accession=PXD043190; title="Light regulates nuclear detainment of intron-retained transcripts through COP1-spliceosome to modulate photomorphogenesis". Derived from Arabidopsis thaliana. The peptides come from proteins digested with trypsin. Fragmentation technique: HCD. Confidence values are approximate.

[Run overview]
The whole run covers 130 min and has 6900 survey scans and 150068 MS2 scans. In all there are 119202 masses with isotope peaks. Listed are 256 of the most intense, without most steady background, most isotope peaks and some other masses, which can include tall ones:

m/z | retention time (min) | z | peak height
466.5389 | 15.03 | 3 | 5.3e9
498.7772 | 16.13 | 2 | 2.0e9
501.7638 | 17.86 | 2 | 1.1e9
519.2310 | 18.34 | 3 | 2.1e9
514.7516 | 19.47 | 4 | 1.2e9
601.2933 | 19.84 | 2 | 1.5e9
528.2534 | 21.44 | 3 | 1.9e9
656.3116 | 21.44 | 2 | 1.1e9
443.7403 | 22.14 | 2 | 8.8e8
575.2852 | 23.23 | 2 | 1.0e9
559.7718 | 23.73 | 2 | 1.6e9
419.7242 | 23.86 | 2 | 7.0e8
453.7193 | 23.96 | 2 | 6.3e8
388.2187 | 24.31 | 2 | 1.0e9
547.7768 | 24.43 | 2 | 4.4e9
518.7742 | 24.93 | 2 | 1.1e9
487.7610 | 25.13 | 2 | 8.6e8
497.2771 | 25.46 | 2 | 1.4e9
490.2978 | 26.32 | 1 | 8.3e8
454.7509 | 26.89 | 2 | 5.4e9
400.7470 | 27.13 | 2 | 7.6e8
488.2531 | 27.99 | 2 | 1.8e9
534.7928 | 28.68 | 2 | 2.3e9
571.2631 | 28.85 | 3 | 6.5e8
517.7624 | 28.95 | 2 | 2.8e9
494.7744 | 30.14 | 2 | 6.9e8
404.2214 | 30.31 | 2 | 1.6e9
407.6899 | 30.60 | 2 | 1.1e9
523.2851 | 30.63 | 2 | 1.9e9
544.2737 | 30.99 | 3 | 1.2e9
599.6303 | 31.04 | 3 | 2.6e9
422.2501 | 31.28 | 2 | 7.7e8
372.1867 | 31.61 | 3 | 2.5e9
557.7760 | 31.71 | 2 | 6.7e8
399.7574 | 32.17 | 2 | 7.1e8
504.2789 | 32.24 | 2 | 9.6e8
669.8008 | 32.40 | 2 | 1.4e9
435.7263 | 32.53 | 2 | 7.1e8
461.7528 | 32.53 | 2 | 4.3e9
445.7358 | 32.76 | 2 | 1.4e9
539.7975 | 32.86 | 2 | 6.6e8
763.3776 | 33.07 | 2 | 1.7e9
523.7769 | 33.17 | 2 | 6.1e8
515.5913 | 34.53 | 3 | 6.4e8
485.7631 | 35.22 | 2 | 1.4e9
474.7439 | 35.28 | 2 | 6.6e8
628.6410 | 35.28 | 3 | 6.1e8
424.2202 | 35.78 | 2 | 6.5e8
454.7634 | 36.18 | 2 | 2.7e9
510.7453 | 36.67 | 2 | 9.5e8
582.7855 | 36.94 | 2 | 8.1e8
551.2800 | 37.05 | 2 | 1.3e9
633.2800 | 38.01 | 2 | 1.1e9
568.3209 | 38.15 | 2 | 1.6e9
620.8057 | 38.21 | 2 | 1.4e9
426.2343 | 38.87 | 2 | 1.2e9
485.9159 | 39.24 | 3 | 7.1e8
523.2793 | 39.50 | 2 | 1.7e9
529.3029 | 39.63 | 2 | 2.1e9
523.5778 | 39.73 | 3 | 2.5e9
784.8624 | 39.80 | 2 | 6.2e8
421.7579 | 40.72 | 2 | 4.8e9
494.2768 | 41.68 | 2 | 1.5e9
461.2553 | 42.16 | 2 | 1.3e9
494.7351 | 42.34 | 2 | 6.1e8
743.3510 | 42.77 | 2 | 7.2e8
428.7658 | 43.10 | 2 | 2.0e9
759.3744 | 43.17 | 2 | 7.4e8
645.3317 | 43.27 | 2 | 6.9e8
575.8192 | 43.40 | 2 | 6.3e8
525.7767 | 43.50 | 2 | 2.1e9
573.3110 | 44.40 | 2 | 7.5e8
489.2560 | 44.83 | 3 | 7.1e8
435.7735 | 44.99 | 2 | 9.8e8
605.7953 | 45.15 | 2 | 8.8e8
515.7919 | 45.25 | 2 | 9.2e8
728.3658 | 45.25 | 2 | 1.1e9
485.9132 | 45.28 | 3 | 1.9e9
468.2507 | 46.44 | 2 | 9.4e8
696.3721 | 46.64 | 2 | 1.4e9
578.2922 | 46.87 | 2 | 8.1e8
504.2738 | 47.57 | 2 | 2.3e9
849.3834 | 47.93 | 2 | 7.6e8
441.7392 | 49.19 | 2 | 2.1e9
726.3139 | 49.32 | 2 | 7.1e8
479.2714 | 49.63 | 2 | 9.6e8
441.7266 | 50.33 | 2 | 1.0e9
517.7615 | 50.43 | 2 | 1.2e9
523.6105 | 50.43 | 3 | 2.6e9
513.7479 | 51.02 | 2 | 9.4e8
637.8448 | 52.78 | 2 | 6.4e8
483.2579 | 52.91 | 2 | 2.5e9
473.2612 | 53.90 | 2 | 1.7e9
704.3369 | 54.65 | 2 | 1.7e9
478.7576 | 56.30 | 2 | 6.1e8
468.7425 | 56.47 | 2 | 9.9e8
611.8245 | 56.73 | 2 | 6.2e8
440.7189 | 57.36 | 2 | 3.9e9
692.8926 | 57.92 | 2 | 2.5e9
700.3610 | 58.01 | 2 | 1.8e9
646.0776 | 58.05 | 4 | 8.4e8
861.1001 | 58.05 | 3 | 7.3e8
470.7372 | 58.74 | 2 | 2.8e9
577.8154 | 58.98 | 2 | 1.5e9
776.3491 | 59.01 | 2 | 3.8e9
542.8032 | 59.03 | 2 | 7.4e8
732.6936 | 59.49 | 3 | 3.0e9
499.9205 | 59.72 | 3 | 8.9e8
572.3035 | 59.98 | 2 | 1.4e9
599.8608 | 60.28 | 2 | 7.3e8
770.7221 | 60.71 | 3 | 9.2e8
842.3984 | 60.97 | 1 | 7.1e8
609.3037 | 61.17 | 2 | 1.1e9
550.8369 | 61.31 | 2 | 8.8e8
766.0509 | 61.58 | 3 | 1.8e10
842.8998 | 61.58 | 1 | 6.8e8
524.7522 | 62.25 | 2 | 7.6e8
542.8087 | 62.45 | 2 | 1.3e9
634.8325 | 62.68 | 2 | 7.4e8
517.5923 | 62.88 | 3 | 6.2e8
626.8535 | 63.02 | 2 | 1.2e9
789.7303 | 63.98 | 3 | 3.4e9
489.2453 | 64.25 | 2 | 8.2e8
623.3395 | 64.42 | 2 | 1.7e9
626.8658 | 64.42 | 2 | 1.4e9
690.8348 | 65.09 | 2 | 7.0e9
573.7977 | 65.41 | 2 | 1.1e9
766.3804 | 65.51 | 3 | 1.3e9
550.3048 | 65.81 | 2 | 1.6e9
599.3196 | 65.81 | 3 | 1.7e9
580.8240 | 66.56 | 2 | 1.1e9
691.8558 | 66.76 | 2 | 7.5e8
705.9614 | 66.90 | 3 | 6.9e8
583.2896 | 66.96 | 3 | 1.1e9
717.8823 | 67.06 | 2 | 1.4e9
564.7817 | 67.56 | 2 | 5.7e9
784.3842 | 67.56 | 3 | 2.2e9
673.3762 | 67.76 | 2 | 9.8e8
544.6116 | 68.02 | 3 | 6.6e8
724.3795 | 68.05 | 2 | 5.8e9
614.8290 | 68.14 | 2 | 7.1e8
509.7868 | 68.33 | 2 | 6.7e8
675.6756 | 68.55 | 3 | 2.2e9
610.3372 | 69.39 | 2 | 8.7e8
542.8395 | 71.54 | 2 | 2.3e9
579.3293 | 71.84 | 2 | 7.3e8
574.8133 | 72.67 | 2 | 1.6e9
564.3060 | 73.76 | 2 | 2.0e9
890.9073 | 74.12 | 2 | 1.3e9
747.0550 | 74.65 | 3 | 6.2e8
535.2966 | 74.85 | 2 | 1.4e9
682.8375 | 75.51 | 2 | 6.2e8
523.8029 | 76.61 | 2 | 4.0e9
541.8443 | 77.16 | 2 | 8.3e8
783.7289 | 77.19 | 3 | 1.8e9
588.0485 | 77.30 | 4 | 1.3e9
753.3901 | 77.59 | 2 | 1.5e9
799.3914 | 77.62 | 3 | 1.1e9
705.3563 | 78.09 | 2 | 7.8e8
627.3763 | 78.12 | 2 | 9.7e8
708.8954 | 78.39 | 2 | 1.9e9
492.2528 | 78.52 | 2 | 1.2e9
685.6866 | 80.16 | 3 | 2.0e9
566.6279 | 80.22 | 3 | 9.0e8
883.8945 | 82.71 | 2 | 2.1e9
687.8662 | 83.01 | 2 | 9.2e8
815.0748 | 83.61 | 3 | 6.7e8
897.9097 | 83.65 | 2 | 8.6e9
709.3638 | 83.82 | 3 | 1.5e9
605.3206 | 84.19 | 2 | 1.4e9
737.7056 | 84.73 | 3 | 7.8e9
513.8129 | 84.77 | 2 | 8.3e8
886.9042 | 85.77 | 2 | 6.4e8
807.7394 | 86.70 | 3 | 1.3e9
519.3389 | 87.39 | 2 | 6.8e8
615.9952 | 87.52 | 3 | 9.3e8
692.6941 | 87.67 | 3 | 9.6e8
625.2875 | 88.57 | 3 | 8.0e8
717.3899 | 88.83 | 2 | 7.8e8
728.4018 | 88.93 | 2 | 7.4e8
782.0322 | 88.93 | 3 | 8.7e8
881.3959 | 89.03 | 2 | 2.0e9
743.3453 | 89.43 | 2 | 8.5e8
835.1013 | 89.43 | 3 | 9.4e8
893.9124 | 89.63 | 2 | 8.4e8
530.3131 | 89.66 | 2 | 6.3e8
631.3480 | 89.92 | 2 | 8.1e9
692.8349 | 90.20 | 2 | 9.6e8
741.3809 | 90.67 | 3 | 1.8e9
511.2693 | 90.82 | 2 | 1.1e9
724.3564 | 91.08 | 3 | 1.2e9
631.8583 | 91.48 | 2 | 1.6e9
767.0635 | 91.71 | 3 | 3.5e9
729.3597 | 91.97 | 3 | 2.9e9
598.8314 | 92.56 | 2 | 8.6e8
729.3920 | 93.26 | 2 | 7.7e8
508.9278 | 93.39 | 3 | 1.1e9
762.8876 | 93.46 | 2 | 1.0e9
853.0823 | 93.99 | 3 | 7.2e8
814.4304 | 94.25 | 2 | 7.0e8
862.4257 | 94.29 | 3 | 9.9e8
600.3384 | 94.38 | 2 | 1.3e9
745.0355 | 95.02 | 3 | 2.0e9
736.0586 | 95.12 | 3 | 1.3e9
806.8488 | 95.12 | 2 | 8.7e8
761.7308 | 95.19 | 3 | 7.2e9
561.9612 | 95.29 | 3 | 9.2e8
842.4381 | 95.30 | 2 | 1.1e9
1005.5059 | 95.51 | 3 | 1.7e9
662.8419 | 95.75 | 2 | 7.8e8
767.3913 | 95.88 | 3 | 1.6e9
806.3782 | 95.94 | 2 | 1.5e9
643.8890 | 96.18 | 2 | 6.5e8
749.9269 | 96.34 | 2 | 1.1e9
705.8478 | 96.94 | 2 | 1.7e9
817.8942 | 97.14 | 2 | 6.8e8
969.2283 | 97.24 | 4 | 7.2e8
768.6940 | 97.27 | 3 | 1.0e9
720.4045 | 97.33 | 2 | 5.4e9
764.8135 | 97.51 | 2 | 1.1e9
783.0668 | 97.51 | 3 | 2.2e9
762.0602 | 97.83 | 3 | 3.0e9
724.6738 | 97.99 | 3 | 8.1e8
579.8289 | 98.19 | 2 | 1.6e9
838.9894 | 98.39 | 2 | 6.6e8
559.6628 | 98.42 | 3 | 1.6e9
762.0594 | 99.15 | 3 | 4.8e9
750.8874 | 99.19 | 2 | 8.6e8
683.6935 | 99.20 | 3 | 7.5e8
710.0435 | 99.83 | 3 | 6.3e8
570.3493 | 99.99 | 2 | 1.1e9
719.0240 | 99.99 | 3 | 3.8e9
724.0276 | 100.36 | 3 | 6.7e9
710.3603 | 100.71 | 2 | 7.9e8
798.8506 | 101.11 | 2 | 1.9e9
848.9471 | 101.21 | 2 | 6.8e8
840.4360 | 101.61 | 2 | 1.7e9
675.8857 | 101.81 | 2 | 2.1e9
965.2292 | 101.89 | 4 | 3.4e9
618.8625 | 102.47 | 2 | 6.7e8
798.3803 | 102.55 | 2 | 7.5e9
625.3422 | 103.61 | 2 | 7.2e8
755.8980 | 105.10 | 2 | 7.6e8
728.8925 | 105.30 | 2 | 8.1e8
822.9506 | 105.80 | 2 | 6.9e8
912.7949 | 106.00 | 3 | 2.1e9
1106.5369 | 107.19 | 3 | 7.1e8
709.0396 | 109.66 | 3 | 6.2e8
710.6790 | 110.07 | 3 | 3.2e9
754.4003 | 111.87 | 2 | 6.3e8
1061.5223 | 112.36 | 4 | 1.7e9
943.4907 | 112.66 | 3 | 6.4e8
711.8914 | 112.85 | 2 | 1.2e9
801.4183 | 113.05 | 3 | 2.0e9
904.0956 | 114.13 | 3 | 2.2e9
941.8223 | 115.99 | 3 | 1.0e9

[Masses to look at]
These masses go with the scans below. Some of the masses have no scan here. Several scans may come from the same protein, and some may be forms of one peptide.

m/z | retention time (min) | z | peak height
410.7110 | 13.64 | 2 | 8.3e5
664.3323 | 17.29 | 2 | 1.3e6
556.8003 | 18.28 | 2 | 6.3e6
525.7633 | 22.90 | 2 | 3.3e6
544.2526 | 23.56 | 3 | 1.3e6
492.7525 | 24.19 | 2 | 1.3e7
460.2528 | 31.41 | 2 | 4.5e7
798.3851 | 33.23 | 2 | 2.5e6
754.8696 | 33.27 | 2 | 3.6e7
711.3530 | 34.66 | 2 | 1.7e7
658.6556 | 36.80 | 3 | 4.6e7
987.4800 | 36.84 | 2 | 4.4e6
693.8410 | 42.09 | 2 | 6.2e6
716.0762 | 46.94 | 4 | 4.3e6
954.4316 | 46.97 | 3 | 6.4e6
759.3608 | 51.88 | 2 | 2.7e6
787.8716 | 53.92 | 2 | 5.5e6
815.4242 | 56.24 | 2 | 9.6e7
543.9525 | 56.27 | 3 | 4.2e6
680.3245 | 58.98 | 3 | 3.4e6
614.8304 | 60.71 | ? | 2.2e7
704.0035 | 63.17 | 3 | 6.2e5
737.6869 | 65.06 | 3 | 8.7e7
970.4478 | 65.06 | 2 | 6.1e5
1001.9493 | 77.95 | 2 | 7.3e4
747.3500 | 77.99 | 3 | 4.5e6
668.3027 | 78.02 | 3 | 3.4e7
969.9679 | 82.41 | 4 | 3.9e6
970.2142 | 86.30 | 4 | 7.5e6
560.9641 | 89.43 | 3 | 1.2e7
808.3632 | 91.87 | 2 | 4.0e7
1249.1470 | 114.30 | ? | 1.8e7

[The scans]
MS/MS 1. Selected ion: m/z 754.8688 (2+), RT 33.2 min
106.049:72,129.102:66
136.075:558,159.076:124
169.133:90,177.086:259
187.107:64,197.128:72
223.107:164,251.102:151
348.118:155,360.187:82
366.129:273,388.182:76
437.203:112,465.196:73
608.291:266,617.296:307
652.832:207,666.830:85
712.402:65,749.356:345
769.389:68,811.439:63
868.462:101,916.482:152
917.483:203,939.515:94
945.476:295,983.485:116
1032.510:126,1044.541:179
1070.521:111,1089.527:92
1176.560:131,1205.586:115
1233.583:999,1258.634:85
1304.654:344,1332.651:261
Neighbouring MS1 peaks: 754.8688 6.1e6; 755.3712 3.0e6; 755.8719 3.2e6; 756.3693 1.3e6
Hits: {"YSDVQRPVSGSGVAS": "99%"}
Matched peaks:
1233.58,b12
136.08,imm(Y)
749.36,b6
1304.65,a13
617.30,b12 2+
945.48,b8
366.13,b3
608.29,b12-H2O 2+
1332.65,b13
177.09,y2
917.48,a8
1044.54,y11
223.11,a2
348.12,b3-H2O
916.48,y10
251.10,b2
1176.56,b11
1032.51,b9
159.08,y2-H2O
1205.59,a12
437.20,a4
1089.53,b10
169.13,internal PV-CO
666.83,b13 2+
1258.63,y13
465.20,b4
197.13,internal PV
106.05,y1
187.11,internal VS

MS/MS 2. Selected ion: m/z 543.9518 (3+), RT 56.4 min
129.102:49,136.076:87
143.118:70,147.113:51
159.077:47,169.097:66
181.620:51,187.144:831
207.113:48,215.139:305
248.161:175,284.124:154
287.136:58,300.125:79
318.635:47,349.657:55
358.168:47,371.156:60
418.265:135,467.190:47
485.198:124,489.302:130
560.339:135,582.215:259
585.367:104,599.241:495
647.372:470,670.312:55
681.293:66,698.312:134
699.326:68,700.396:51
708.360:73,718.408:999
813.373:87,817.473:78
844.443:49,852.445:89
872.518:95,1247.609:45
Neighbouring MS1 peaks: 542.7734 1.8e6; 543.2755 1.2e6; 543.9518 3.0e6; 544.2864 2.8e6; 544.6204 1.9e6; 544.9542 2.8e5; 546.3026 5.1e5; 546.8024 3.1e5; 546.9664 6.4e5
Hits: {"TLPADSNNVASAAGITK": "99%"}
Matched peaks:
718.41,y8
187.14,a2
599.24,internal PADSNN
647.37,y7
215.14,b2
248.16,y2
284.12,internal PAD
418.27,y4
560.34,y6
489.30,y5
485.20,internal PADSN
813.37,b8
817.47,y9
708.36,y15 2+
699.33,b7
169.10,internal PA
371.16,internal PADS
287.14,internal SAAG
700.40,y8-H2O
147.11,y1
129.10,y1-H2O
159.08,internal AS
1247.61,y13

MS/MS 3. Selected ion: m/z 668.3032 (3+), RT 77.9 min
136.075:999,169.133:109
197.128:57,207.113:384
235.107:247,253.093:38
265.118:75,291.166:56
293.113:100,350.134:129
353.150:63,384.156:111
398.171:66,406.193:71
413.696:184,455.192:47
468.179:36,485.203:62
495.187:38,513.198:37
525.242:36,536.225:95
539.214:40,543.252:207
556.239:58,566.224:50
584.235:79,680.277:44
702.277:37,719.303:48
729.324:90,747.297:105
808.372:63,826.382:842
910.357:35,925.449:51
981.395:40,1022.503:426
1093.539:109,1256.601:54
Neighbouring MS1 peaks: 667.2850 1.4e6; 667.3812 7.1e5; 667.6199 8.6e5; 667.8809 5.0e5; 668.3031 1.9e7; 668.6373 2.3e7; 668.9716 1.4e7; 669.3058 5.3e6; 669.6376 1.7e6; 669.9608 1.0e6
Hits: {"YAYEGYYAPVPWHDGSK": "99%"}
Matched peaks:
136.08,imm(Y)
826.38,y7
1022.50,y9
207.11,a2
235.11,b2
543.25,y5
413.70,y7 2+
350.13,internal YEG
384.16,internal GYY
169.13,internal PV-CO
1093.54,y10
747.30,b6
293.11,internal YE
536.23,internal PWHD
729.32,y6
584.24,b5
265.12,internal YE-CO
406.19,y4
398.17,b3
808.37,y7-H2O
556.24,a5
197.13,internal PV
291.17,y3
1256.60,y11
925.45,y8
566.22,b5-H2O
719.30,a6
455.19,internal GYYA
680.28,internal PWHDGS
981.40,b8
253.09,internal HD
513.20,internal YEGY
525.24,y5-H2O
910.36,b7

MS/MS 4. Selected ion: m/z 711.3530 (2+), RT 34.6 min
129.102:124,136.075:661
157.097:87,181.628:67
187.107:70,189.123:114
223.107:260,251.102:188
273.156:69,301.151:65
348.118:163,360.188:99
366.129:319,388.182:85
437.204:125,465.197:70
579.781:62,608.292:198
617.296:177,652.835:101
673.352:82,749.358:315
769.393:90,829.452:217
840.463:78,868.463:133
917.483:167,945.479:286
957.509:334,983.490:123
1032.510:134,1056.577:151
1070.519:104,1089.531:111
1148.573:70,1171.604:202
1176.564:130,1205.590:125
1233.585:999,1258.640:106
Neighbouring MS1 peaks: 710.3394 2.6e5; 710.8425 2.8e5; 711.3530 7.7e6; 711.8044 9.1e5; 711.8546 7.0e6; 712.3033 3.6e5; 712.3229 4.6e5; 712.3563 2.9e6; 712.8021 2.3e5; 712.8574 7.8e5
Relative to scan 1, the neutral mass is about 87.03 Da lighter. Recurring here: scan 1's b4, b6, b8, b9, b10, b11, b12 and b12 2+. Moved by the same mass: that scan's y10 to 829.45 (y9 here), y11 to 957.51 (y10 here), y13 to 1171.60 (y12 here).
Hits: {"YSDVQRPVSGSGVA": "99%"}
Matched peaks:
1233.59,b12
136.08,imm(Y)
957.51,y10
366.13,b3
749.36,b6
945.48,b8
223.11,a2
829.45,y9
1171.60,y12
608.29,b12-H2O 2+
251.10,b2
617.30,b12 2+
917.48,a8
348.12,b3-H2O
1056.58,y11
1032.51,b9
1176.56,b11
437.20,a4
1205.59,a12
129.10,internal GV-CO
189.12,y2
1089.53,b10
1258.64,y13
157.10,internal GV
673.35,y8
1148.57,a11
187.11,internal VS
465.20,b4
301.15,internal GSGV
579.78,b11-H2O 2+

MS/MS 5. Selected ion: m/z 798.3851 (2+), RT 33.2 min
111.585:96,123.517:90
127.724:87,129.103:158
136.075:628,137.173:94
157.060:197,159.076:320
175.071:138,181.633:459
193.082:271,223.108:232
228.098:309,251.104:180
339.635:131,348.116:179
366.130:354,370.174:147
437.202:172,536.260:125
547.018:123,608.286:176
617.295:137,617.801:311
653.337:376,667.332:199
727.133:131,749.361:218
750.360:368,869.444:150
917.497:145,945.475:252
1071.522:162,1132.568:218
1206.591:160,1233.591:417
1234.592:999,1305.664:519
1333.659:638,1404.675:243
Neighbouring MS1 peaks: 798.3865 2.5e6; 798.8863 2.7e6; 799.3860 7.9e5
Compared with scan 1, this peptide measures about 87.03 Da heavier. Recurring here: that scan's b2, b3, b6, b8, b12 and b12 2+. Shifted by that mass: that scan's y1 to 193.08 (y2 here).
Hits: {"YSDVQRPVSGSGVASS": "90%"}
Matched peaks:
136.08,imm(Y)
1233.59,b12
750.36,y9
366.13,b3
193.08,y2
945.48,b8
223.11,a2
749.36,b6
251.10,b2
348.12,b3-H2O
608.29,b12-H2O 2+
1071.52,b10-H2O
175.07,y2-H2O
617.30,b12 2+
536.26,b10-H2O 2+

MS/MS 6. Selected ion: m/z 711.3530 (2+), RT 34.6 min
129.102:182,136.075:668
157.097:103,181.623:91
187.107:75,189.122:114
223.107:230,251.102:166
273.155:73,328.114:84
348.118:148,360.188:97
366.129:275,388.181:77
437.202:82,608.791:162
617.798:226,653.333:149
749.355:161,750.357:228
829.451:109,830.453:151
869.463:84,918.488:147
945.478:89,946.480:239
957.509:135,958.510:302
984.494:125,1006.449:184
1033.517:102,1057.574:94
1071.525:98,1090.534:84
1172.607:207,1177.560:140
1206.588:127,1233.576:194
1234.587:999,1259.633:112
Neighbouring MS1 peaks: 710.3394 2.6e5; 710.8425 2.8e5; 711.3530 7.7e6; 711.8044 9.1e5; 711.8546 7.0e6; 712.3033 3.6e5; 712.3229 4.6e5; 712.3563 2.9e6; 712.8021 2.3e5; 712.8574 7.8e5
Same precursor as scan 4 and at about the same time. Shared peaks include scan 4's b2, b3, b6, b8, b12, y2, y9 and y10.
Hits: {"YSDVQRPVSGSGVA": "99%"}
Matched peaks:
136.08,imm(Y)
366.13,b3
223.11,a2
1233.58,b12
251.10,b2
749.36,b6
348.12,b3-H2O
957.51,y10
189.12,y2
829.45,y9
1071.53,b10-H2O
945.48,b8

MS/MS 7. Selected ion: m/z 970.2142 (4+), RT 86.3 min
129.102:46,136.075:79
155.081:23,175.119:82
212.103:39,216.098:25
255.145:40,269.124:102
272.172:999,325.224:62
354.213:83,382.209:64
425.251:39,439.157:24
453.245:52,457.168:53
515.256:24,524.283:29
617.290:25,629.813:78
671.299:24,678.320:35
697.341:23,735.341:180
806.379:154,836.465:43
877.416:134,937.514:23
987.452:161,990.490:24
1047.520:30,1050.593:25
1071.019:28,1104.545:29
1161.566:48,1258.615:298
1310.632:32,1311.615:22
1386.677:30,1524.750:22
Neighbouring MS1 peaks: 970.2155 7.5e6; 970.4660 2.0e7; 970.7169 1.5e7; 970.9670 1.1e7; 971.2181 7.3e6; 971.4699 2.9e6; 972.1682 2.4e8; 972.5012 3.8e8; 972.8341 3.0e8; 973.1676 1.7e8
Hits: {"GSN[+0.9840]GSAPVKPTNQATLNTSSNLYGMGAPGGGLAAGYQDPR": "80%"}
Matched peaks:
272.17,y2
1258.62,y13
735.34,y6
806.38,y7
877.42,y8
269.12,internal PGGG
175.12,y1
136.08,imm(Y)
629.81,y13 2+
382.21,internal PGGGL
325.22,internal PVK
457.17,b6-H2O
453.25,internal PGGGLA
1161.57,y12
255.15,y2-NH3
212.10,internal PGG
678.32,y5
1310.63,b14
1047.52,y10
1386.68,y15
1104.55,y11
1071.02,b22 2+
216.10,internal TN
990.49,y9
515.26,y4
671.30,b8
697.34,b15-H2O 2+
155.08,internal PG
1524.75,b16
1311.62,y27-NH3 2+

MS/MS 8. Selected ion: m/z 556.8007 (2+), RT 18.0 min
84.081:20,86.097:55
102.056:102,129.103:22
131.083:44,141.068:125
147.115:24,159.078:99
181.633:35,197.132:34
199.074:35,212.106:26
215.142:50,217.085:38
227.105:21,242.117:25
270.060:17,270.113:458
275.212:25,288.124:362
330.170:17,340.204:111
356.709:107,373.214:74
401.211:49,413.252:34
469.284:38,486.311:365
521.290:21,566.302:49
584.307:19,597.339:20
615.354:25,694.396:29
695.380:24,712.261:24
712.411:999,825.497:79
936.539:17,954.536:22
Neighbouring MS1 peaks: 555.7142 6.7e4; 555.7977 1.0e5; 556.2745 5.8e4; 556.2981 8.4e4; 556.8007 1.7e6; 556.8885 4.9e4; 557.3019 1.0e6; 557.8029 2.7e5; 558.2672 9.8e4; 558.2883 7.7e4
Hits: {"ASEIPEPNKK": "99%"}
Matched peaks:
712.41,y6
270.11,b3-H2O
486.31,y4
288.12,b3
141.07,b2-H2O
340.20,internal PNK
356.71,y6 2+
102.06,imm(E)
159.08,b2
825.50,y7
373.21,a4
86.10,imm(L/I)
401.21,b4
566.30,internal PEPNK
131.08,a2
217.09,internal SE
469.28,y4-NH3
199.07,internal SE-H2O
413.25,y7 2+
694.40,y6-H2O
212.11,internal PN
275.21,y2
615.35,y5
147.12,y1
695.38,y6-NH3
954.54,y8
129.10,y1-H2O
227.11,internal PE
521.29,y9 2+
84.08,imm(K-NH3)
330.17,internal SEI
936.54,y8-H2O

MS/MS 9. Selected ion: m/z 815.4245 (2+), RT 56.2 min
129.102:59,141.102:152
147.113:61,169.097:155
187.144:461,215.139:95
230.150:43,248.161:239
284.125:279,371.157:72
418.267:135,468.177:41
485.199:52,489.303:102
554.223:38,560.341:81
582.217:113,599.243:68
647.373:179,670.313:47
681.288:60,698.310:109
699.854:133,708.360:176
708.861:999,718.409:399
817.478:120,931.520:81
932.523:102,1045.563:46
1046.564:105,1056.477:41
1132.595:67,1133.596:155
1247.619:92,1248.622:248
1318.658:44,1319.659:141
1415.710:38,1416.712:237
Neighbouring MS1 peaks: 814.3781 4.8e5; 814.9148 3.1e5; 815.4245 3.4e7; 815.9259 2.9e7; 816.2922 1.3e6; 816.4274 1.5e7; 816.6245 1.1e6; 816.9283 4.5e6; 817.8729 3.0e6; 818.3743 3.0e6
The same neutral mass as scan 2, in a different charge state and at about the same time. Shared peaks include that scan's y4, y5, y6, y7, y8, y9, y13 and y15 2+.
Hits: {"TLPADSNNVASAAGITK": "99%"}
Matched peaks:
187.14,a2
718.41,y8
284.13,internal PAD
248.16,y2
647.37,y7
708.36,y15 2+
169.10,internal PA
141.10,internal PA-CO
418.27,y4
817.48,y9
489.30,y5
215.14,b2
1247.62,y13
560.34,y6
931.52,y10
371.16,internal PADS
599.24,internal PADSNN
1132.60,y12
147.11,y1
129.10,y1-H2O
485.20,internal PADSN
1045.56,y11
1318.66,y14
230.15,y2-H2O
1415.71,y15

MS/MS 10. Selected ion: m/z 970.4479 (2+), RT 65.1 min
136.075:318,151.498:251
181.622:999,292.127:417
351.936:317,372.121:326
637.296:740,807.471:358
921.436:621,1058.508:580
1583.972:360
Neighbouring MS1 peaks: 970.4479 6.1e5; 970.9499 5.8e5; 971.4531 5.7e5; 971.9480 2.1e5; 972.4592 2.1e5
Hits: {"YQYGGVDVHGQVPSYDR": "90%"}
Matched peaks:
637.30,y5
921.44,y8
1058.51,y9
292.13,b2
136.08,imm(Y)

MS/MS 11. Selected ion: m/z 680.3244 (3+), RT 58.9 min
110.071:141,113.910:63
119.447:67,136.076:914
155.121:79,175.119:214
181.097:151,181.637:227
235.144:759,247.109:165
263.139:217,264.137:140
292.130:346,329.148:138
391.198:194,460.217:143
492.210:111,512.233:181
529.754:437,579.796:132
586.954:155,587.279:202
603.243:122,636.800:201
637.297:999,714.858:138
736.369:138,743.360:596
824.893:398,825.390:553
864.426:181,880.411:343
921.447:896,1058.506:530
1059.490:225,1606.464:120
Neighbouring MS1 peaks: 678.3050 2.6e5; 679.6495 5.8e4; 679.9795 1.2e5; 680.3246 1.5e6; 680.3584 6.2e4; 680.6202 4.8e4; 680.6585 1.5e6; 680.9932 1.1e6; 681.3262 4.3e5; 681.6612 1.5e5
Relative to scan 10, the neutral mass is about 99.07 Da heavier. Recurring here: scan 10's y5, y8 and y9. Moved by the same mass: that scan's b2 to 391.20 (b3 here).
Hits: {"VYQYGGVDVHGQVPSYDR": "99%"}
Matched peaks:
637.30,y5
136.08,imm(Y)
921.45,y8
235.14,a2
743.36,y14 2+
825.39,y15 2+ iso1
1058.51,y9
529.75,y9 2+
824.89,y15 2+
292.13,internal YQ
880.41,y16-NH3 2+
263.14,b2
175.12,y1
636.80,y11 2+
391.20,b3
864.43,y7
110.07,imm(H)
264.14,internal YQ-CO
736.37,y6
329.15,internal GGVD
714.86,y13 2+

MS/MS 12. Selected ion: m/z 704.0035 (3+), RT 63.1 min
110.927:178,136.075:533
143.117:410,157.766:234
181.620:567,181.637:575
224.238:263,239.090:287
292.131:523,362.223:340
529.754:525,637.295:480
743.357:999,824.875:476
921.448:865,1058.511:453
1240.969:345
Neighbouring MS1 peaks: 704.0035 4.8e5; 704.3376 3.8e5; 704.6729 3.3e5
Compared with scan 11, this peptide measures about 71.04 Da heavier. Shared peaks include scan 11's y5, y8, y9, y9 2+, y14 2+ and y15 2+.
Hits: {"AVYQYGGVDVHGQVPSYDR": "90%"}
Matched peaks:
743.36,y14 2+
921.45,y8
136.08,imm(Y)
529.75,y9 2+
292.13,internal YQ
637.30,y5
824.88,y15 2+
1058.51,y9
143.12,a2

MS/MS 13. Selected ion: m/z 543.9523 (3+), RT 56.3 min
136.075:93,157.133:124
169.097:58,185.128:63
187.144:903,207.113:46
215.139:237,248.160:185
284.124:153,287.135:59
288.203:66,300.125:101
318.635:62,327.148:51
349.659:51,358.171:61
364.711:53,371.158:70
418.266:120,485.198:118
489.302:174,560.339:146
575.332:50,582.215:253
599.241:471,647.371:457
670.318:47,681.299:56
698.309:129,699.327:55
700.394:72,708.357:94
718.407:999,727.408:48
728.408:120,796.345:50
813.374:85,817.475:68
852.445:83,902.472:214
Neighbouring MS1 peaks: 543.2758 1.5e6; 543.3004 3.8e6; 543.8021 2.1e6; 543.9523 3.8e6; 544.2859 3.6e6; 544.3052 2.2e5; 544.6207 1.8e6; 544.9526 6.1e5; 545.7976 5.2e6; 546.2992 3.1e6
The same neutral mass as scan 9, in a different charge state and at about the same time. The peaks in common include that scan's y2, y4, y5, y6, y7, y8, y9 and y15 2+.
Hits: {"TLPADSNNVASAAGITK": "99%"}
Matched peaks:
718.41,y8
187.14,a2
599.24,internal PADSNN
647.37,y7
215.14,b2
248.16,y2
489.30,y5
284.12,internal PAD
560.34,y6
418.27,y4
485.20,internal PADSN
708.36,y15 2+
813.37,b8
700.39,y8-H2O
371.16,internal PADS
817.48,y9
287.14,internal SAAG
169.10,internal PA
699.33,b7
796.35,b8-NH3

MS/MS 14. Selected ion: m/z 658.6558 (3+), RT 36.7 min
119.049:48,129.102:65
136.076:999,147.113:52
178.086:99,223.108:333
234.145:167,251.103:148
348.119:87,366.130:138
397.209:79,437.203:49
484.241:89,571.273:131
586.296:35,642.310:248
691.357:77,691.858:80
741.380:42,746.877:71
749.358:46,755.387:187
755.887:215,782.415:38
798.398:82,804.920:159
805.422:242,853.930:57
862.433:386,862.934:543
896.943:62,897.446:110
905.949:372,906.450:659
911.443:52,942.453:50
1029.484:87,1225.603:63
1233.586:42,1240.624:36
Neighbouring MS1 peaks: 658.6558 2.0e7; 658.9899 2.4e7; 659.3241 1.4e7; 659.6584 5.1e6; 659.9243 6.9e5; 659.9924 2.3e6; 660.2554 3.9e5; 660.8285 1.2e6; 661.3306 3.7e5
Relative to scan 5, this peptide measures about 378.19 Da heavier. Shared peaks include that scan's b2, b3, b6 and b12. Moved by the same mass: scan 5's y2 to 571.27 (y5 here).
Hits: {"YSDVQRPVSGSGVASSYSK": "99%"}
Matched peaks:
136.08,imm(Y)
906.45,y18 2+ iso1
862.93,y17 2+ iso1
862.43,y17 2+
905.95,y18 2+
223.11,a2
642.31,y6
805.42,y16 2+ iso1
755.89,y15 2+ iso1
755.39,y15 2+
234.15,y2
804.92,y16 2+
251.10,b2
366.13,b3
571.27,y5
897.45,y18-H2O 2+ iso1
484.24,y4
1029.48,y11
348.12,b3-H2O
798.40,y8
691.86,y14 2+ iso1
397.21,y3
691.36,y14 2+
746.88,y15-NH3 2+
129.10,y1-H2O
1225.60,y13
896.94,y18-H2O 2+
147.11,y1
942.45,y10
749.36,b6
741.38,y7
1233.59,b12

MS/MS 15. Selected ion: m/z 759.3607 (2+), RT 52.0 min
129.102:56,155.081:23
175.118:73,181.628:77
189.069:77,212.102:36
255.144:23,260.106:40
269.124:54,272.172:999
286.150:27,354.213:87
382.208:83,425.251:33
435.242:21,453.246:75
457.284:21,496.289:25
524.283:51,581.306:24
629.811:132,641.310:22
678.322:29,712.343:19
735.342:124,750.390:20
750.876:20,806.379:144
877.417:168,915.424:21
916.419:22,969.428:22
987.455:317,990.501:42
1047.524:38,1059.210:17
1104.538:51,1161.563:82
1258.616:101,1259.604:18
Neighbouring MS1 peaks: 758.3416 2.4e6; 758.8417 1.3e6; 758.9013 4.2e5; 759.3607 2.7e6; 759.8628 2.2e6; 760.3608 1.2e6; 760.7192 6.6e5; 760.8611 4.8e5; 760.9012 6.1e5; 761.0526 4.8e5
Hits: {"MGAPGGGLAAGYQDPR": "99%"}
Matched peaks:
272.17,y2
877.42,y8
806.38,y7
629.81,y13 2+
735.34,y6
1258.62,y13
382.21,internal PGGGL
1161.56,y12
189.07,b2
453.25,internal PGGGLA
175.12,y1
269.12,internal PGGG
1104.54,y11
990.50,y9
260.11,b3
1047.52,y10
212.10,internal PGG
678.32,y5
155.08,internal PG
255.14,y2-NH3
641.31,b8
712.34,b9

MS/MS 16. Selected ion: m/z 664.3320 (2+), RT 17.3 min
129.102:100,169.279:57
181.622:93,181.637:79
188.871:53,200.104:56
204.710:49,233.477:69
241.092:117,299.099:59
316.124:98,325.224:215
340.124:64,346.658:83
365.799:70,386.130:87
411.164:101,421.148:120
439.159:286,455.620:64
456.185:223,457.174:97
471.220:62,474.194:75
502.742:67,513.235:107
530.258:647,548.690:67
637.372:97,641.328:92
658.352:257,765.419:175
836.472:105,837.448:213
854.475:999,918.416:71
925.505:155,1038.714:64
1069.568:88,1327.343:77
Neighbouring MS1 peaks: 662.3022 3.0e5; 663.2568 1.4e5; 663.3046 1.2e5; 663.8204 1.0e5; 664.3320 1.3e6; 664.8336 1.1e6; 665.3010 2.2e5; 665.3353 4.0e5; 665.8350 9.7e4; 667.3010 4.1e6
Hits: {"GSNGSAPVKPTNQA": "90%"}
Matched peaks:
854.48,y8
530.26,y5
658.35,y6
456.19,b6-H2O
325.22,internal PVK
837.45,y8-NH3
925.51,y9
241.09,b3-H2O
513.24,y5-NH3
836.47,y8-H2O
316.12,b4
637.37,internal PVKPTN
457.17,b6-NH3
641.33,y6-NH3
1069.57,y11
386.13,b5-NH3
474.19,b6
299.10,b4-NH3
200.10,y2-H2O

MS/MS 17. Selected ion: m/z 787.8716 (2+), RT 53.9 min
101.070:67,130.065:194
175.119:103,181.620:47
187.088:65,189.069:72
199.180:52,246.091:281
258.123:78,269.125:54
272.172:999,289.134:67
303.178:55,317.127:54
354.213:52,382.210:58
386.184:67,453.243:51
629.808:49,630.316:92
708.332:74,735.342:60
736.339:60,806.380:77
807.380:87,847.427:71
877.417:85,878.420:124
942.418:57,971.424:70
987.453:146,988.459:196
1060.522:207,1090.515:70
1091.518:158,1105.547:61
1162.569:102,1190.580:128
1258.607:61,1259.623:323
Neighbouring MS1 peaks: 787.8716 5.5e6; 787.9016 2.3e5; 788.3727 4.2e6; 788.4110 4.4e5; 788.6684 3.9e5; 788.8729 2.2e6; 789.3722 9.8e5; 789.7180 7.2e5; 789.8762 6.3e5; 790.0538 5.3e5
Relative to scan 15, this peptide measures about 57.02 Da heavier. Shared peaks include scan 15's y1, y2, y6, y7, y8, y13 and y13 2+. Shifted by that mass: scan 15's b2 to 246.09 (b3 here), b3 to 317.13 (b4 here).
Hits: {"GMGAPGGGLAAGYQDPR": "99%"}
Matched peaks:
272.17,y2
246.09,b3
175.12,y1
877.42,y8
806.38,y7
189.07,b2
101.07,imm(Q)
289.13,a4
1258.61,y13
735.34,y6
382.21,internal PGGGL
317.13,b4
269.13,internal PGGG
453.24,internal PGGGLA
629.81,y13 2+

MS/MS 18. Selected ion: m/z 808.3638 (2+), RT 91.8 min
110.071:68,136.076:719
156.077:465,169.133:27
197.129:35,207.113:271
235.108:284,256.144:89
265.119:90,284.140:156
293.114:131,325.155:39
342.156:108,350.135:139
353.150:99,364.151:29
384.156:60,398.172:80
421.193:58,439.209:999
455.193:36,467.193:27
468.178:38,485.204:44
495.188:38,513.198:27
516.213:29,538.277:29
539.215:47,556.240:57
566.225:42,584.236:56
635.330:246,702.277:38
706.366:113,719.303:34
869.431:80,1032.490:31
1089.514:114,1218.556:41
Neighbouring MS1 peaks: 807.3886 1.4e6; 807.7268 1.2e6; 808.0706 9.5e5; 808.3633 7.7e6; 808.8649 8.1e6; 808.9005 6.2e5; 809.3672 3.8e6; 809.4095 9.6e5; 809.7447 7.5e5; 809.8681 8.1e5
Relative to scan 3, the neutral mass is about 387.17 Da lighter. Recurring here: that scan's b2, b3 and b5. Shifted by that mass: scan 3's y5 to 156.08 (y1 here), y6 to 342.16 (y2 here), y7 to 439.21 (y3 here), y8 to 538.28 (y4 here), y9 to 635.33 (y5 here).
Hits: {"YAYEGYYAPVPWH": "99%"}
Matched peaks:
439.21,y3
136.08,imm(Y)
156.08,y1
235.11,b2
207.11,a2
635.33,y5
284.14,internal PW
350.14,internal YEG
293.11,internal YE
1089.51,y9
706.37,y6
342.16,y2
265.12,internal YE-CO
256.14,internal PW-CO
398.17,b3
869.43,y7
110.07,imm(H)
384.16,internal GYY
556.24,a5
584.24,b5
566.23,b5-H2O
1218.56,y10
455.19,internal GYYA
197.13,internal PV
1032.49,y8
364.15,internal AYE
538.28,y4
513.20,internal YEGY
169.13,internal PV-CO

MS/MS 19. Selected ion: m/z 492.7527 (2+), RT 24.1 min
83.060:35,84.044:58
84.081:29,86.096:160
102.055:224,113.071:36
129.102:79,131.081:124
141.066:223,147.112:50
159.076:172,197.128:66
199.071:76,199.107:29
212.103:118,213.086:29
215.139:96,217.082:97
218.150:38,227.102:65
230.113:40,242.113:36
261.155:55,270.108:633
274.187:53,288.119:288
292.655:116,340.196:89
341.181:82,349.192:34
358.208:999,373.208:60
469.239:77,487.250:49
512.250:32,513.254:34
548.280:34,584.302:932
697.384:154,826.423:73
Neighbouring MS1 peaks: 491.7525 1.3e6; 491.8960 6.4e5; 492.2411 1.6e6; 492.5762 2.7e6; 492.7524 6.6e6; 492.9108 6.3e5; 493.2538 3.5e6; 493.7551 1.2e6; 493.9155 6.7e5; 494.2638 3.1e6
Against scan 8, this peptide measures about 128.10 Da lighter. Recurring here: scan 8's b2, b3 and y1. Moved by the same mass, divided by the ion's charge: that scan's y4 to 358.21 (y3 here), y5 to 487.25 (y4 here), y6 to 584.30 (y5 here), y6 2+ to 292.66 (y5 2+ here), y7 to 697.38 (y6 here).
Hits: {"ASEIPEPNK": "99%"}
Matched peaks:
358.21,y3
584.30,y5
270.11,b3-H2O
288.12,b3
102.06,imm(E)
141.07,b2-H2O
159.08,b2
86.10,imm(L/I)
697.38,y6
131.08,a2
212.10,internal PN
292.66,y5 2+
217.08,internal SE
340.20,y3-H2O
341.18,y3-NH3
129.10,y1-H2O
469.24,y4-H2O
199.07,internal SE-H2O
826.42,y7
227.10,internal PE
84.04,imm(E-H2O)
261.16,y2
147.11,y1
487.25,y4
199.11,internal PE-CO
84.08,imm(K-NH3)

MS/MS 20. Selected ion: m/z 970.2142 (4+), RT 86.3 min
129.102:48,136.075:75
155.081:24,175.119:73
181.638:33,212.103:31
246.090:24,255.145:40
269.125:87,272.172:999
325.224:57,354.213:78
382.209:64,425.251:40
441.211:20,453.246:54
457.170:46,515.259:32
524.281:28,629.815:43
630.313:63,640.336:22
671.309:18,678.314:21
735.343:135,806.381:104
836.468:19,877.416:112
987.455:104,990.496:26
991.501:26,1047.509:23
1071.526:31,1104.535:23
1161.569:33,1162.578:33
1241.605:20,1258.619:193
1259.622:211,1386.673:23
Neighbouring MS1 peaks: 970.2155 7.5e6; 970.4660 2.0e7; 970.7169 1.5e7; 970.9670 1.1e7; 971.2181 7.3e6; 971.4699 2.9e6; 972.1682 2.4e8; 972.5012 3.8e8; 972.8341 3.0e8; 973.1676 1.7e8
Relative to scan 17, this peptide measures about 2303.10 Da heavier. Recurring here: that scan's y1, y2, y6, y7, y8, y13 and y13 2+.
Hits: {"GSN[+0.9840]GSAPVKPTNQATLNTSSNLYGMGAPGGGLAAGYQDPR": "75%"}
Matched peaks:
272.17,y2
1259.62,y13 iso1
1258.62,y13
735.34,y6
877.42,y8
806.38,y7
269.13,internal PGGG
136.08,imm(Y)
175.12,y1
382.21,internal PGGGL
630.31,y13 2+ iso1
325.22,internal PVK
453.25,internal PGGGLA
457.17,b6-H2O
629.82,y13 2+
255.15,y2-NH3
1162.58,y12 iso1
1161.57,y12
515.26,y4
212.10,internal PGG
991.50,y9 iso1
990.50,y9
246.09,internal GMG
155.08,internal PG
1386.67,y15
1104.54,y11
1047.51,y10
678.31,y5
441.21,internal PTNQ
1241.61,y13-NH3
671.31,b8

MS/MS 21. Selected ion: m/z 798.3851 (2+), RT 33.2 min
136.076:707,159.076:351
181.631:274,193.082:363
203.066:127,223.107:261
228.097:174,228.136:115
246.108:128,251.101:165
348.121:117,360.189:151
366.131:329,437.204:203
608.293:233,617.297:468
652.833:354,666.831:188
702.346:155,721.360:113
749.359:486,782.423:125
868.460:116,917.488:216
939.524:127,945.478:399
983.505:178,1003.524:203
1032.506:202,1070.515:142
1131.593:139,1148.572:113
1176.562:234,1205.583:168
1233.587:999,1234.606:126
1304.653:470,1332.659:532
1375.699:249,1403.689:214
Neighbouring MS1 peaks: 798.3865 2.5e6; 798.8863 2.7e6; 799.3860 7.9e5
The same precursor as scan 5 and at about the same time. The peaks in common include that scan's b2, b3, b6, b8, b12, b12 2+ and y2.
Hits: {"YSDVQRPVSGSGVASS": "99%"}
Matched peaks:
1233.59,b12
136.08,imm(Y)
1332.66,b13
749.36,b6
1304.65,a13
617.30,b12 2+
945.48,b8
193.08,y2
159.08,internal AS
366.13,b3
223.11,a2
1375.70,a14
1176.56,b11
608.29,b12-H2O 2+
917.49,a8
1403.69,b14
1003.52,y11
1032.51,b9
666.83,b13 2+
251.10,b2
702.35,b14 2+
1131.59,y12
246.11,y3-H2O
203.07,internal SD
348.12,b3-H2O
228.14,internal VQ
1148.57,a11
721.36,a6

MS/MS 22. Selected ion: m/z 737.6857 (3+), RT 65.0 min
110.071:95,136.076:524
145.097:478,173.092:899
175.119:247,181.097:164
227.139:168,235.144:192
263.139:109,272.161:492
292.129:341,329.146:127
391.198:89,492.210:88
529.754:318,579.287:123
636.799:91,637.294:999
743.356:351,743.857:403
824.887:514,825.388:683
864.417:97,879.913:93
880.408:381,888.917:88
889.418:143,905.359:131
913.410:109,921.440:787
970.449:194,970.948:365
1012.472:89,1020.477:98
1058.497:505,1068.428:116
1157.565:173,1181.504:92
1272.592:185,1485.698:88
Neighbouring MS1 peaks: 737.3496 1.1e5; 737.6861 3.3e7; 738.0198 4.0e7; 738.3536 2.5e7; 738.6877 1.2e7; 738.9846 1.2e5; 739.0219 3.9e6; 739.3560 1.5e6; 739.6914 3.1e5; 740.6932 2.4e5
Compared with scan 12, the neutral mass is about 101.05 Da heavier. Shared peaks include that scan's y5, y8, y9, y9 2+, y14 2+ and y15 2+.
Hits: {"TAVYQYGGVDVHGQVPSYDR": "99%"}
Matched peaks:
637.29,y5
173.09,b2
921.44,y8
825.39,y15 2+ iso1
136.08,imm(Y)
824.89,y15 2+
1058.50,y9
272.16,b3
145.10,a2
743.86,y14 2+ iso1
880.41,y16-NH3 2+
970.95,y17 2+ iso1
743.36,y14 2+
292.13,internal YQ
529.75,y9 2+
175.12,y1
970.45,y17 2+
235.14,internal VY-CO
1272.59,y11
1157.57,y10
889.42,y16 2+ iso1
329.15,internal GGVD
579.29,y10 2+
263.14,internal VY
864.42,y7
110.07,imm(H)
636.80,y11 2+
391.20,internal VYQ
888.92,y16 2+
1485.70,y14

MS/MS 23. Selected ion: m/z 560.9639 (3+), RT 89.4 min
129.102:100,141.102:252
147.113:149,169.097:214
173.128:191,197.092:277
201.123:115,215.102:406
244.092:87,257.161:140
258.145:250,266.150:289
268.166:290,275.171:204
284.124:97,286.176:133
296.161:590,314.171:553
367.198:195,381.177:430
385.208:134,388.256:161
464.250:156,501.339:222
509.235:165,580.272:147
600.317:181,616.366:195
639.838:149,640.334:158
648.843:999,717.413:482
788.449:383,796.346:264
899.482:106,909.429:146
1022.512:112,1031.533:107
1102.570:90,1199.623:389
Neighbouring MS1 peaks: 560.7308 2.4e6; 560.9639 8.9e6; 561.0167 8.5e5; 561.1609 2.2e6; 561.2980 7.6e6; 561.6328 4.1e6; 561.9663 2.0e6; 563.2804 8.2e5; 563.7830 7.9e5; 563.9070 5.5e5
Hits: {"[+42.0106]-ATVAPPADQATDLLQK": "99%"}
Matched peaks:
648.84,y12 2+
296.16,b3-H2O
314.17,b3
717.41,y6
381.18,internal PPAD
215.10,b2
1199.62,y11
788.45,y7
268.17,internal VAP
266.15,internal APP
197.09,b2-H2O
141.10,internal AP-CO
258.15,y2-NH3
501.34,y4
169.10,internal AP
275.17,y2
367.20,b4-H2O
616.37,y5
173.13,internal TV-CO
600.32,y11 2+
509.24,internal PPADQ
388.26,y3
640.33,y12-NH3 2+
464.25,b5-H2O
147.11,y1
639.84,y12-H2O 2+
580.27,internal PPADQA
257.16,y2-H2O
385.21,b4
286.18,a3
201.12,internal TV
1031.53,y9
899.48,y8-NH3
129.10,y1-H2O
284.12,internal PAD
1102.57,y10
244.09,internal DQ

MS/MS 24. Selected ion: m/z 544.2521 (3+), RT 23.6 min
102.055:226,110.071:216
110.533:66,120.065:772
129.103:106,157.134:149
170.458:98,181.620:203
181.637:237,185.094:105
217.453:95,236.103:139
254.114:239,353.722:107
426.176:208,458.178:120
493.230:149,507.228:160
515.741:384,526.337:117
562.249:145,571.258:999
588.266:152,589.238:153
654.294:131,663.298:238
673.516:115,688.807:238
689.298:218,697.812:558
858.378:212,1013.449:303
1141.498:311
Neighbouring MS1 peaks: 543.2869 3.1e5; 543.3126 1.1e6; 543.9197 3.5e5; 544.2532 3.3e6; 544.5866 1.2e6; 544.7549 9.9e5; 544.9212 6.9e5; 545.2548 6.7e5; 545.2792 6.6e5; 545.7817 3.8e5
Hits: {"SNSHYTSVHQPSSVT": "90%"}
Matched peaks:
571.26,b10 2+
120.07,y1
697.81,b13-H2O 2+
1141.50,b10
1013.45,b9
663.30,b12 2+
102.06,y1-H2O
110.07,imm(H)
858.38,b8-H2O
426.18,b4
507.23,b9 2+
589.24,b5
562.25,b10-H2O 2+
654.29,b12-H2O 2+
185.09,internal PS

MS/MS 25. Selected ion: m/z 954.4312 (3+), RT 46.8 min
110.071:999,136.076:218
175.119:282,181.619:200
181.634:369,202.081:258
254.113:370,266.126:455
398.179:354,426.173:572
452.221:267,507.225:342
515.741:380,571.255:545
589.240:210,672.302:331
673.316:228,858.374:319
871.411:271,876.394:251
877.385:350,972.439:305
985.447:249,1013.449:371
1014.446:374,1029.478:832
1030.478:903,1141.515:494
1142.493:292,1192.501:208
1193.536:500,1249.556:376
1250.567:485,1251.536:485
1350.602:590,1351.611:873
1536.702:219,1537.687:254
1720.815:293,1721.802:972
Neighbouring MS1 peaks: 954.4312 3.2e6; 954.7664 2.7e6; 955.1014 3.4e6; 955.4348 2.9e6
Compared with scan 24, this peptide measures about 1230.54 Da heavier. The peaks in common include that scan's b4, b5, b9, b9 2+, b10 and b10 2+. Shifted by that mass: that scan's y1 to 1350.60 (y12 here).
Hits: {"SNSHYTSVHQPSSVTGYGTAQGYYNR": "99%"}
Matched peaks:
110.07,imm(H)
1030.48,y9 iso1
1351.61,y12 iso1
1029.48,y9
1350.60,y12
426.17,b4
571.26,b10 2+
1141.52,b10
1250.57,y11 iso1
266.13,internal HQ
1249.56,y11
1014.45,b9 iso1
1013.45,b9
398.18,a4
507.23,b9 2+
672.30,y5
858.37,b8-H2O
972.44,y8
1720.82,y16
175.12,y1
871.41,y7
452.22,y3
202.08,b2
876.39,b8
985.45,a9
1536.70,y14
136.08,imm(Y)
589.24,b5

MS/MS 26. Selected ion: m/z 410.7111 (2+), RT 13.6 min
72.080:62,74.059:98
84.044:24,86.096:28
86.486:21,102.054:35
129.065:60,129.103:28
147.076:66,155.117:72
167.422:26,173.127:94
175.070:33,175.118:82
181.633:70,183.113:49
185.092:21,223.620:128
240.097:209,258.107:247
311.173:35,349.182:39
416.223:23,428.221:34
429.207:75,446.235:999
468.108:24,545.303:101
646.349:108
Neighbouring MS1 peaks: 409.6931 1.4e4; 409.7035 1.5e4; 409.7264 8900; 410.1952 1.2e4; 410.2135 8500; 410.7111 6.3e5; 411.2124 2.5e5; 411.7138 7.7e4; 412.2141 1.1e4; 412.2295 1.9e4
Hits: {"SSTVPSSR": "99%"}
Matched peaks:
446.24,y4
258.11,b3-H2O
223.62,y4 2+
646.35,y6
545.30,y5
74.06,imm(T)
175.12,y1
429.21,y4-NH3
147.08,a2
72.08,imm(V)
349.18,y3
428.22,y4-H2O
175.07,b2
185.09,internal PS

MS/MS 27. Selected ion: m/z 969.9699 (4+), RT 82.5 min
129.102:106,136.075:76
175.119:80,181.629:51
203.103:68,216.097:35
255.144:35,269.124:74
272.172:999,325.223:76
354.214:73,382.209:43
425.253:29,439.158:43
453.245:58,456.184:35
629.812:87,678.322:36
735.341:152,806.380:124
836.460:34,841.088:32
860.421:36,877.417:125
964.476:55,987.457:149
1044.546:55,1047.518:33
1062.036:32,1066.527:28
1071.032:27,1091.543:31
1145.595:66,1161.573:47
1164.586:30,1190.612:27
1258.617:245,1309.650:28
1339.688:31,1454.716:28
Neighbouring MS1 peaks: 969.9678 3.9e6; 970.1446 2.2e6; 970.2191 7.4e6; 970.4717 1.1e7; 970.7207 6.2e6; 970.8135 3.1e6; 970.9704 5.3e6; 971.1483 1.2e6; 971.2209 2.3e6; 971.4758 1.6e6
Against scan 17, this peptide measures about 2302.12 Da heavier. The peaks in common include that scan's y1, y2, y6, y7, y8, y13 and y13 2+.
Hits: {"GSNGSAPVKPTNQATLNTSSNLYGMGAPGGGLAAGYQDPR": "90%"}
Matched peaks:
272.17,y2
1258.62,y13
735.34,y6
877.42,y8
806.38,y7
629.81,y13 2+
175.12,y1
136.08,imm(Y)
325.22,internal PVK
269.12,internal PGGG
453.25,internal PGGGLA
1161.57,y12
382.21,internal PGGGL
678.32,y5
456.18,b6-H2O
255.14,y2-NH3
216.10,internal TN
1047.52,y10
1309.65,b14

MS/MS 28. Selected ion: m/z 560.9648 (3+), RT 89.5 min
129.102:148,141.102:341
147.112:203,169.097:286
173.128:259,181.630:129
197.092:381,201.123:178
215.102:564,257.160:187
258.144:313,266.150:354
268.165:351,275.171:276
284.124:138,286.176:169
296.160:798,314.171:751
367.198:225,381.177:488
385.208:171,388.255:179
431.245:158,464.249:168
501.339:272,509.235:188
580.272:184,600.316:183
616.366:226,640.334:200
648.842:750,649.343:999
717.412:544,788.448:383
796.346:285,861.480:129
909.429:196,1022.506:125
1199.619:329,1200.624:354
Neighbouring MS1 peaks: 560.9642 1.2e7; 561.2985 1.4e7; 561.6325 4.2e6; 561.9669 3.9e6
Same precursor as scan 23 and at about the same time. The peaks in common include that scan's y3, y4, y5, y6, y7, y11, y11 2+ and y12 2+.
Hits: {"[+42.0106]-ATVAPPADQATDLLQK": "99%"}
Matched peaks:
649.34,y12 2+ iso1
296.16,b3-H2O
314.17,b3
648.84,y12 2+
215.10,b2
717.41,y6
381.18,internal PPAD
788.45,y7
197.09,b2-H2O
266.15,internal APP
1200.62,y11 iso1
268.17,internal VAP
141.10,internal AP-CO
1199.62,y11
258.14,y2-NH3
169.10,internal AP
275.17,y2
501.34,y4
173.13,internal TV-CO
616.37,y5
367.20,b4-H2O
147.11,y1
640.33,y12-NH3 2+
509.24,internal PPADQ
257.16,y2-H2O
580.27,internal PPADQA
600.32,y11 2+
388.26,y3
201.12,internal TV
385.21,b4
286.18,a3
464.25,b5-H2O
129.10,y1-H2O
284.12,internal PAD

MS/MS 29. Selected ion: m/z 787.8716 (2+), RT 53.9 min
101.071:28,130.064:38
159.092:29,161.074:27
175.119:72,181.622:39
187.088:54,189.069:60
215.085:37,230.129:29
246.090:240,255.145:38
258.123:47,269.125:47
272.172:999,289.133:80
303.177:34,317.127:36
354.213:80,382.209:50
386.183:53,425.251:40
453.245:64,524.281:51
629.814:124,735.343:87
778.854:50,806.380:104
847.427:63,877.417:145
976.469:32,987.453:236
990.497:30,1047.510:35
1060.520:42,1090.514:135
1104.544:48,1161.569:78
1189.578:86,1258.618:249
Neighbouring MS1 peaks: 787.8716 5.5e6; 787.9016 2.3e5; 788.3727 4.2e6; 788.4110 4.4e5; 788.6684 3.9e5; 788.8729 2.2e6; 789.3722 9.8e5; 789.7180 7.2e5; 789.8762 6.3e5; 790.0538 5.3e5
Same precursor as scan 17 and at about the same time. The peaks in common include that scan's b4, y1, y2, y6, y7, y8, y13 and y13 2+.
Hits: {"GMGAPGGGLAAGYQDPR": "99%"}
Matched peaks:
272.17,y2
1258.62,y13
246.09,b3
877.42,y8
629.81,y13 2+
806.38,y7
735.34,y6
289.13,a4
1161.57,y12
175.12,y1
453.25,internal PGGGLA
189.07,b2
382.21,internal PGGGL
1104.54,y11
269.13,internal PGGG
255.15,y2-NH3
317.13,b4
1047.51,y10
990.50,y9
101.07,imm(Q)
161.07,a2

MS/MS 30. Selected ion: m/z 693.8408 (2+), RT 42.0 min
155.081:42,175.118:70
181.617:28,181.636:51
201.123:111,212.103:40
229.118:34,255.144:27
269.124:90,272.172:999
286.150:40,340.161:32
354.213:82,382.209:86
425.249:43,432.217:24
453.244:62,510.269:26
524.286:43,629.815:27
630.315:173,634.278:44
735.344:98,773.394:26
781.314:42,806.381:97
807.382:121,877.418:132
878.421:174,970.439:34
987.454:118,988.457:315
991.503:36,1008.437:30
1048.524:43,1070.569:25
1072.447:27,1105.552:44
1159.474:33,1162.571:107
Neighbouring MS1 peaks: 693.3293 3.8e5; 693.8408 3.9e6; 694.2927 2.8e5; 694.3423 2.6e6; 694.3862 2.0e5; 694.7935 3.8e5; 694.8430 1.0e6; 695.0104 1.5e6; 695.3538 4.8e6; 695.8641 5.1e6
Relative to scan 15, this peptide measures about 131.04 Da lighter. The peaks in common include that scan's y1, y2, y6, y7, y8 and y13 2+. Moved by the same mass: that scan's b8 to 510.27 (b7 here).
Hits: {"GAPGGGLAAGYQDPR": "99%"}
Matched peaks:
272.17,y2
877.42,y8
735.34,y6
806.38,y7
269.12,internal PGGG
382.21,internal PGGGL
175.12,y1
453.24,internal PGGGLA
155.08,internal PG
212.10,internal PGG
340.16,b5
629.82,y13 2+
255.14,y2-NH3
510.27,b7

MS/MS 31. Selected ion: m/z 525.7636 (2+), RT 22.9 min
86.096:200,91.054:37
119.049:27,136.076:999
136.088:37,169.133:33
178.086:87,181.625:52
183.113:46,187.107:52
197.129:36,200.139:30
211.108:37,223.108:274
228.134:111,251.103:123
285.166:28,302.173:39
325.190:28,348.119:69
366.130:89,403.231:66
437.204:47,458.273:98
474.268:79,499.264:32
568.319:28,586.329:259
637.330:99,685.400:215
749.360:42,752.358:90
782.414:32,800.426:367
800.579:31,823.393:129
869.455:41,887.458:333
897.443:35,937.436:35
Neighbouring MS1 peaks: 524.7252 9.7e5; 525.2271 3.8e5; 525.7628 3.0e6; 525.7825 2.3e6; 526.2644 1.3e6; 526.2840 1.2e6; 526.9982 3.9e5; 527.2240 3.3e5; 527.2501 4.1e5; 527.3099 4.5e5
Relative to scan 4, the neutral mass is about 371.18 Da lighter. Shared peaks include scan 4's b2, b3 and b6. Moved by the same mass: that scan's y8 to 302.17 (y3 here), y9 to 458.27 (y4 here), y10 to 586.33 (y5 here), y11 to 685.40 (y6 here), y12 to 800.43 (y7 here).
Hits: {"YSDVQRPVS": "99%"}
Matched peaks:
136.08,imm(Y)
800.43,y7
887.46,y8
223.11,a2
586.33,y5
685.40,y6
251.10,b2
228.13,internal VQ
458.27,y4
366.13,b3
348.12,b3-H2O
187.11,y2-H2O
749.36,b6
869.46,y8-H2O
302.17,y3
197.13,internal PV
169.13,internal PV-CO
782.41,y7-H2O
499.26,internal DVQR
200.14,internal VQ-CO
285.17,internal QR
568.32,y5-H2O

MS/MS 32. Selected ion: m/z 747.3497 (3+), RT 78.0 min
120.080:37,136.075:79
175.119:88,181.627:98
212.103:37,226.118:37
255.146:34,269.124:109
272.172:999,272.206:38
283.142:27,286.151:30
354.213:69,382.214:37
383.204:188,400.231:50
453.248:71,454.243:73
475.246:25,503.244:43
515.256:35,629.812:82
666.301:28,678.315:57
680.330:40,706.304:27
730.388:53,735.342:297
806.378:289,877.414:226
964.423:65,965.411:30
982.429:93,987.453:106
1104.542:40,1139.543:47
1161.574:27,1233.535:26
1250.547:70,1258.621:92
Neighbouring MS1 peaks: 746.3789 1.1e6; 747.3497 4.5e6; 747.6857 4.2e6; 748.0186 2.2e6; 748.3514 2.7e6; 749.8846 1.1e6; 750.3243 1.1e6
Compared with scan 17, this peptide measures about 665.30 Da heavier. Recurring here: scan 17's y1, y2, y6, y7, y8, y13 and y13 2+. Moved by the same mass: that scan's b4 to 982.43 (b10 here).
Hits: {"TSSNLYGMGAPGGGLAAGYQDPR": "98%"}
Matched peaks:
272.17,y2
735.34,y6
806.38,y7
877.41,y8
269.12,internal PGGG
982.43,b10
1258.62,y13
175.12,y1
629.81,y13 2+
136.08,imm(Y)
453.25,internal PGGGLA
1250.55,b14
964.42,b10-H2O
678.32,y5
503.24,b5
1104.54,y11
212.10,internal PGG
226.12,internal GAP
515.26,y4
255.15,y2-NH3
965.41,b10-NH3
706.30,b7-NH3
283.14,internal GAPG

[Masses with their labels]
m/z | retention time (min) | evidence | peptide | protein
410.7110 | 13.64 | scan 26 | SSTVPSSR | ECT2
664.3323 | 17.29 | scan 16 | GSNGSAPVKPTNQA | ECT2
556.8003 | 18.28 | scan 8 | ASEIPEPNKK | ECT2
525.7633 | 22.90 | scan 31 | YSDVQRPVS | ECT2
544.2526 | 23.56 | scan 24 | SNSHYTSVHQPSSVT | ECT2
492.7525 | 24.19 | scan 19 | ASEIPEPNK | ECT2
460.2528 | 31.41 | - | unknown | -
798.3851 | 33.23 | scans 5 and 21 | YSDVQRPVSGSGVASS | ECT2
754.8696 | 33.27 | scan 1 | YSDVQRPVSGSGVAS | ECT2
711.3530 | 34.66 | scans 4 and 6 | YSDVQRPVSGSGVA | ECT2
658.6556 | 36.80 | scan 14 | YSDVQRPVSGSGVASSYSK | ECT2
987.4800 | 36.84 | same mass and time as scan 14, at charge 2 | YSDVQRPVSGSGVASSYSK | ECT2
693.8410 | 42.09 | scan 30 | GAPGGGLAAGYQDPR | ECT2
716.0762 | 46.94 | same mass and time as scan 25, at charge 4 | SNSHYTSVHQPSSVTGYGTAQGYYNR | ECT2
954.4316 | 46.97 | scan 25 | SNSHYTSVHQPSSVTGYGTAQGYYNR | ECT2
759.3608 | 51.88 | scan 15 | MGAPGGGLAAGYQDPR | ECT2
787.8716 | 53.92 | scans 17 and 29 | GMGAPGGGLAAGYQDPR | ECT2
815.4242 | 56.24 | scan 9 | TLPADSNNVASAAGITK | ECT2
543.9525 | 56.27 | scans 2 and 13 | TLPADSNNVASAAGITK | ECT2
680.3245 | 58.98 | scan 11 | VYQYGGVDVHGQVPSYDR | ECT2
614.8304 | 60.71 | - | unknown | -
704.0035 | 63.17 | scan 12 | AVYQYGGVDVHGQVPSYDR | ECT2
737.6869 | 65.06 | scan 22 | TAVYQYGGVDVHGQVPSYDR | ECT2
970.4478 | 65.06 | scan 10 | YQYGGVDVHGQVPSYDR | ECT2
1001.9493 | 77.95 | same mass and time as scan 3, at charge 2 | YAYEGYYAPVPWHDGSK | ECT2
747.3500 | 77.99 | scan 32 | TSSNLYGMGAPGGGLAAGYQDPR | ECT2
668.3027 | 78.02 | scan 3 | YAYEGYYAPVPWHDGSK | ECT2
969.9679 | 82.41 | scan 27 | GSNGSAPVKPTNQATLNTSSNLYGMGAPGGGLAAGYQDPR | ECT2
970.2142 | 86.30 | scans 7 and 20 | GSN[+0.9840]GSAPVKPTNQATLNTSSNLYGMGAPGGGLAAGYQDPR (uncertain) | ECT2, if the peptide is right
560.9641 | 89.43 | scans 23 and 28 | [+42.0106]-ATVAPPADQATDLLQK | ECT2
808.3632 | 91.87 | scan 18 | YAYEGYYAPVPWH | ECT2
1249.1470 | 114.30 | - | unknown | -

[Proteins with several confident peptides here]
- Scans 1, 2, 3, 4, 5, 6, 8, 9, 10, 11, 12, 13, 14, 15, 16, 17, 18, 19, 21, 22, 23, 24, 25, 26, 27, 28, 29, 30, 31 and 32: 24 peptides of YTH domain-containing protein ECT2 (ECT2, Q9LJE5). These scans cover residues 2-17, 26-55, 186-286 and 292-317 of its 667 residues. Scans 7 and 20 may belong here too.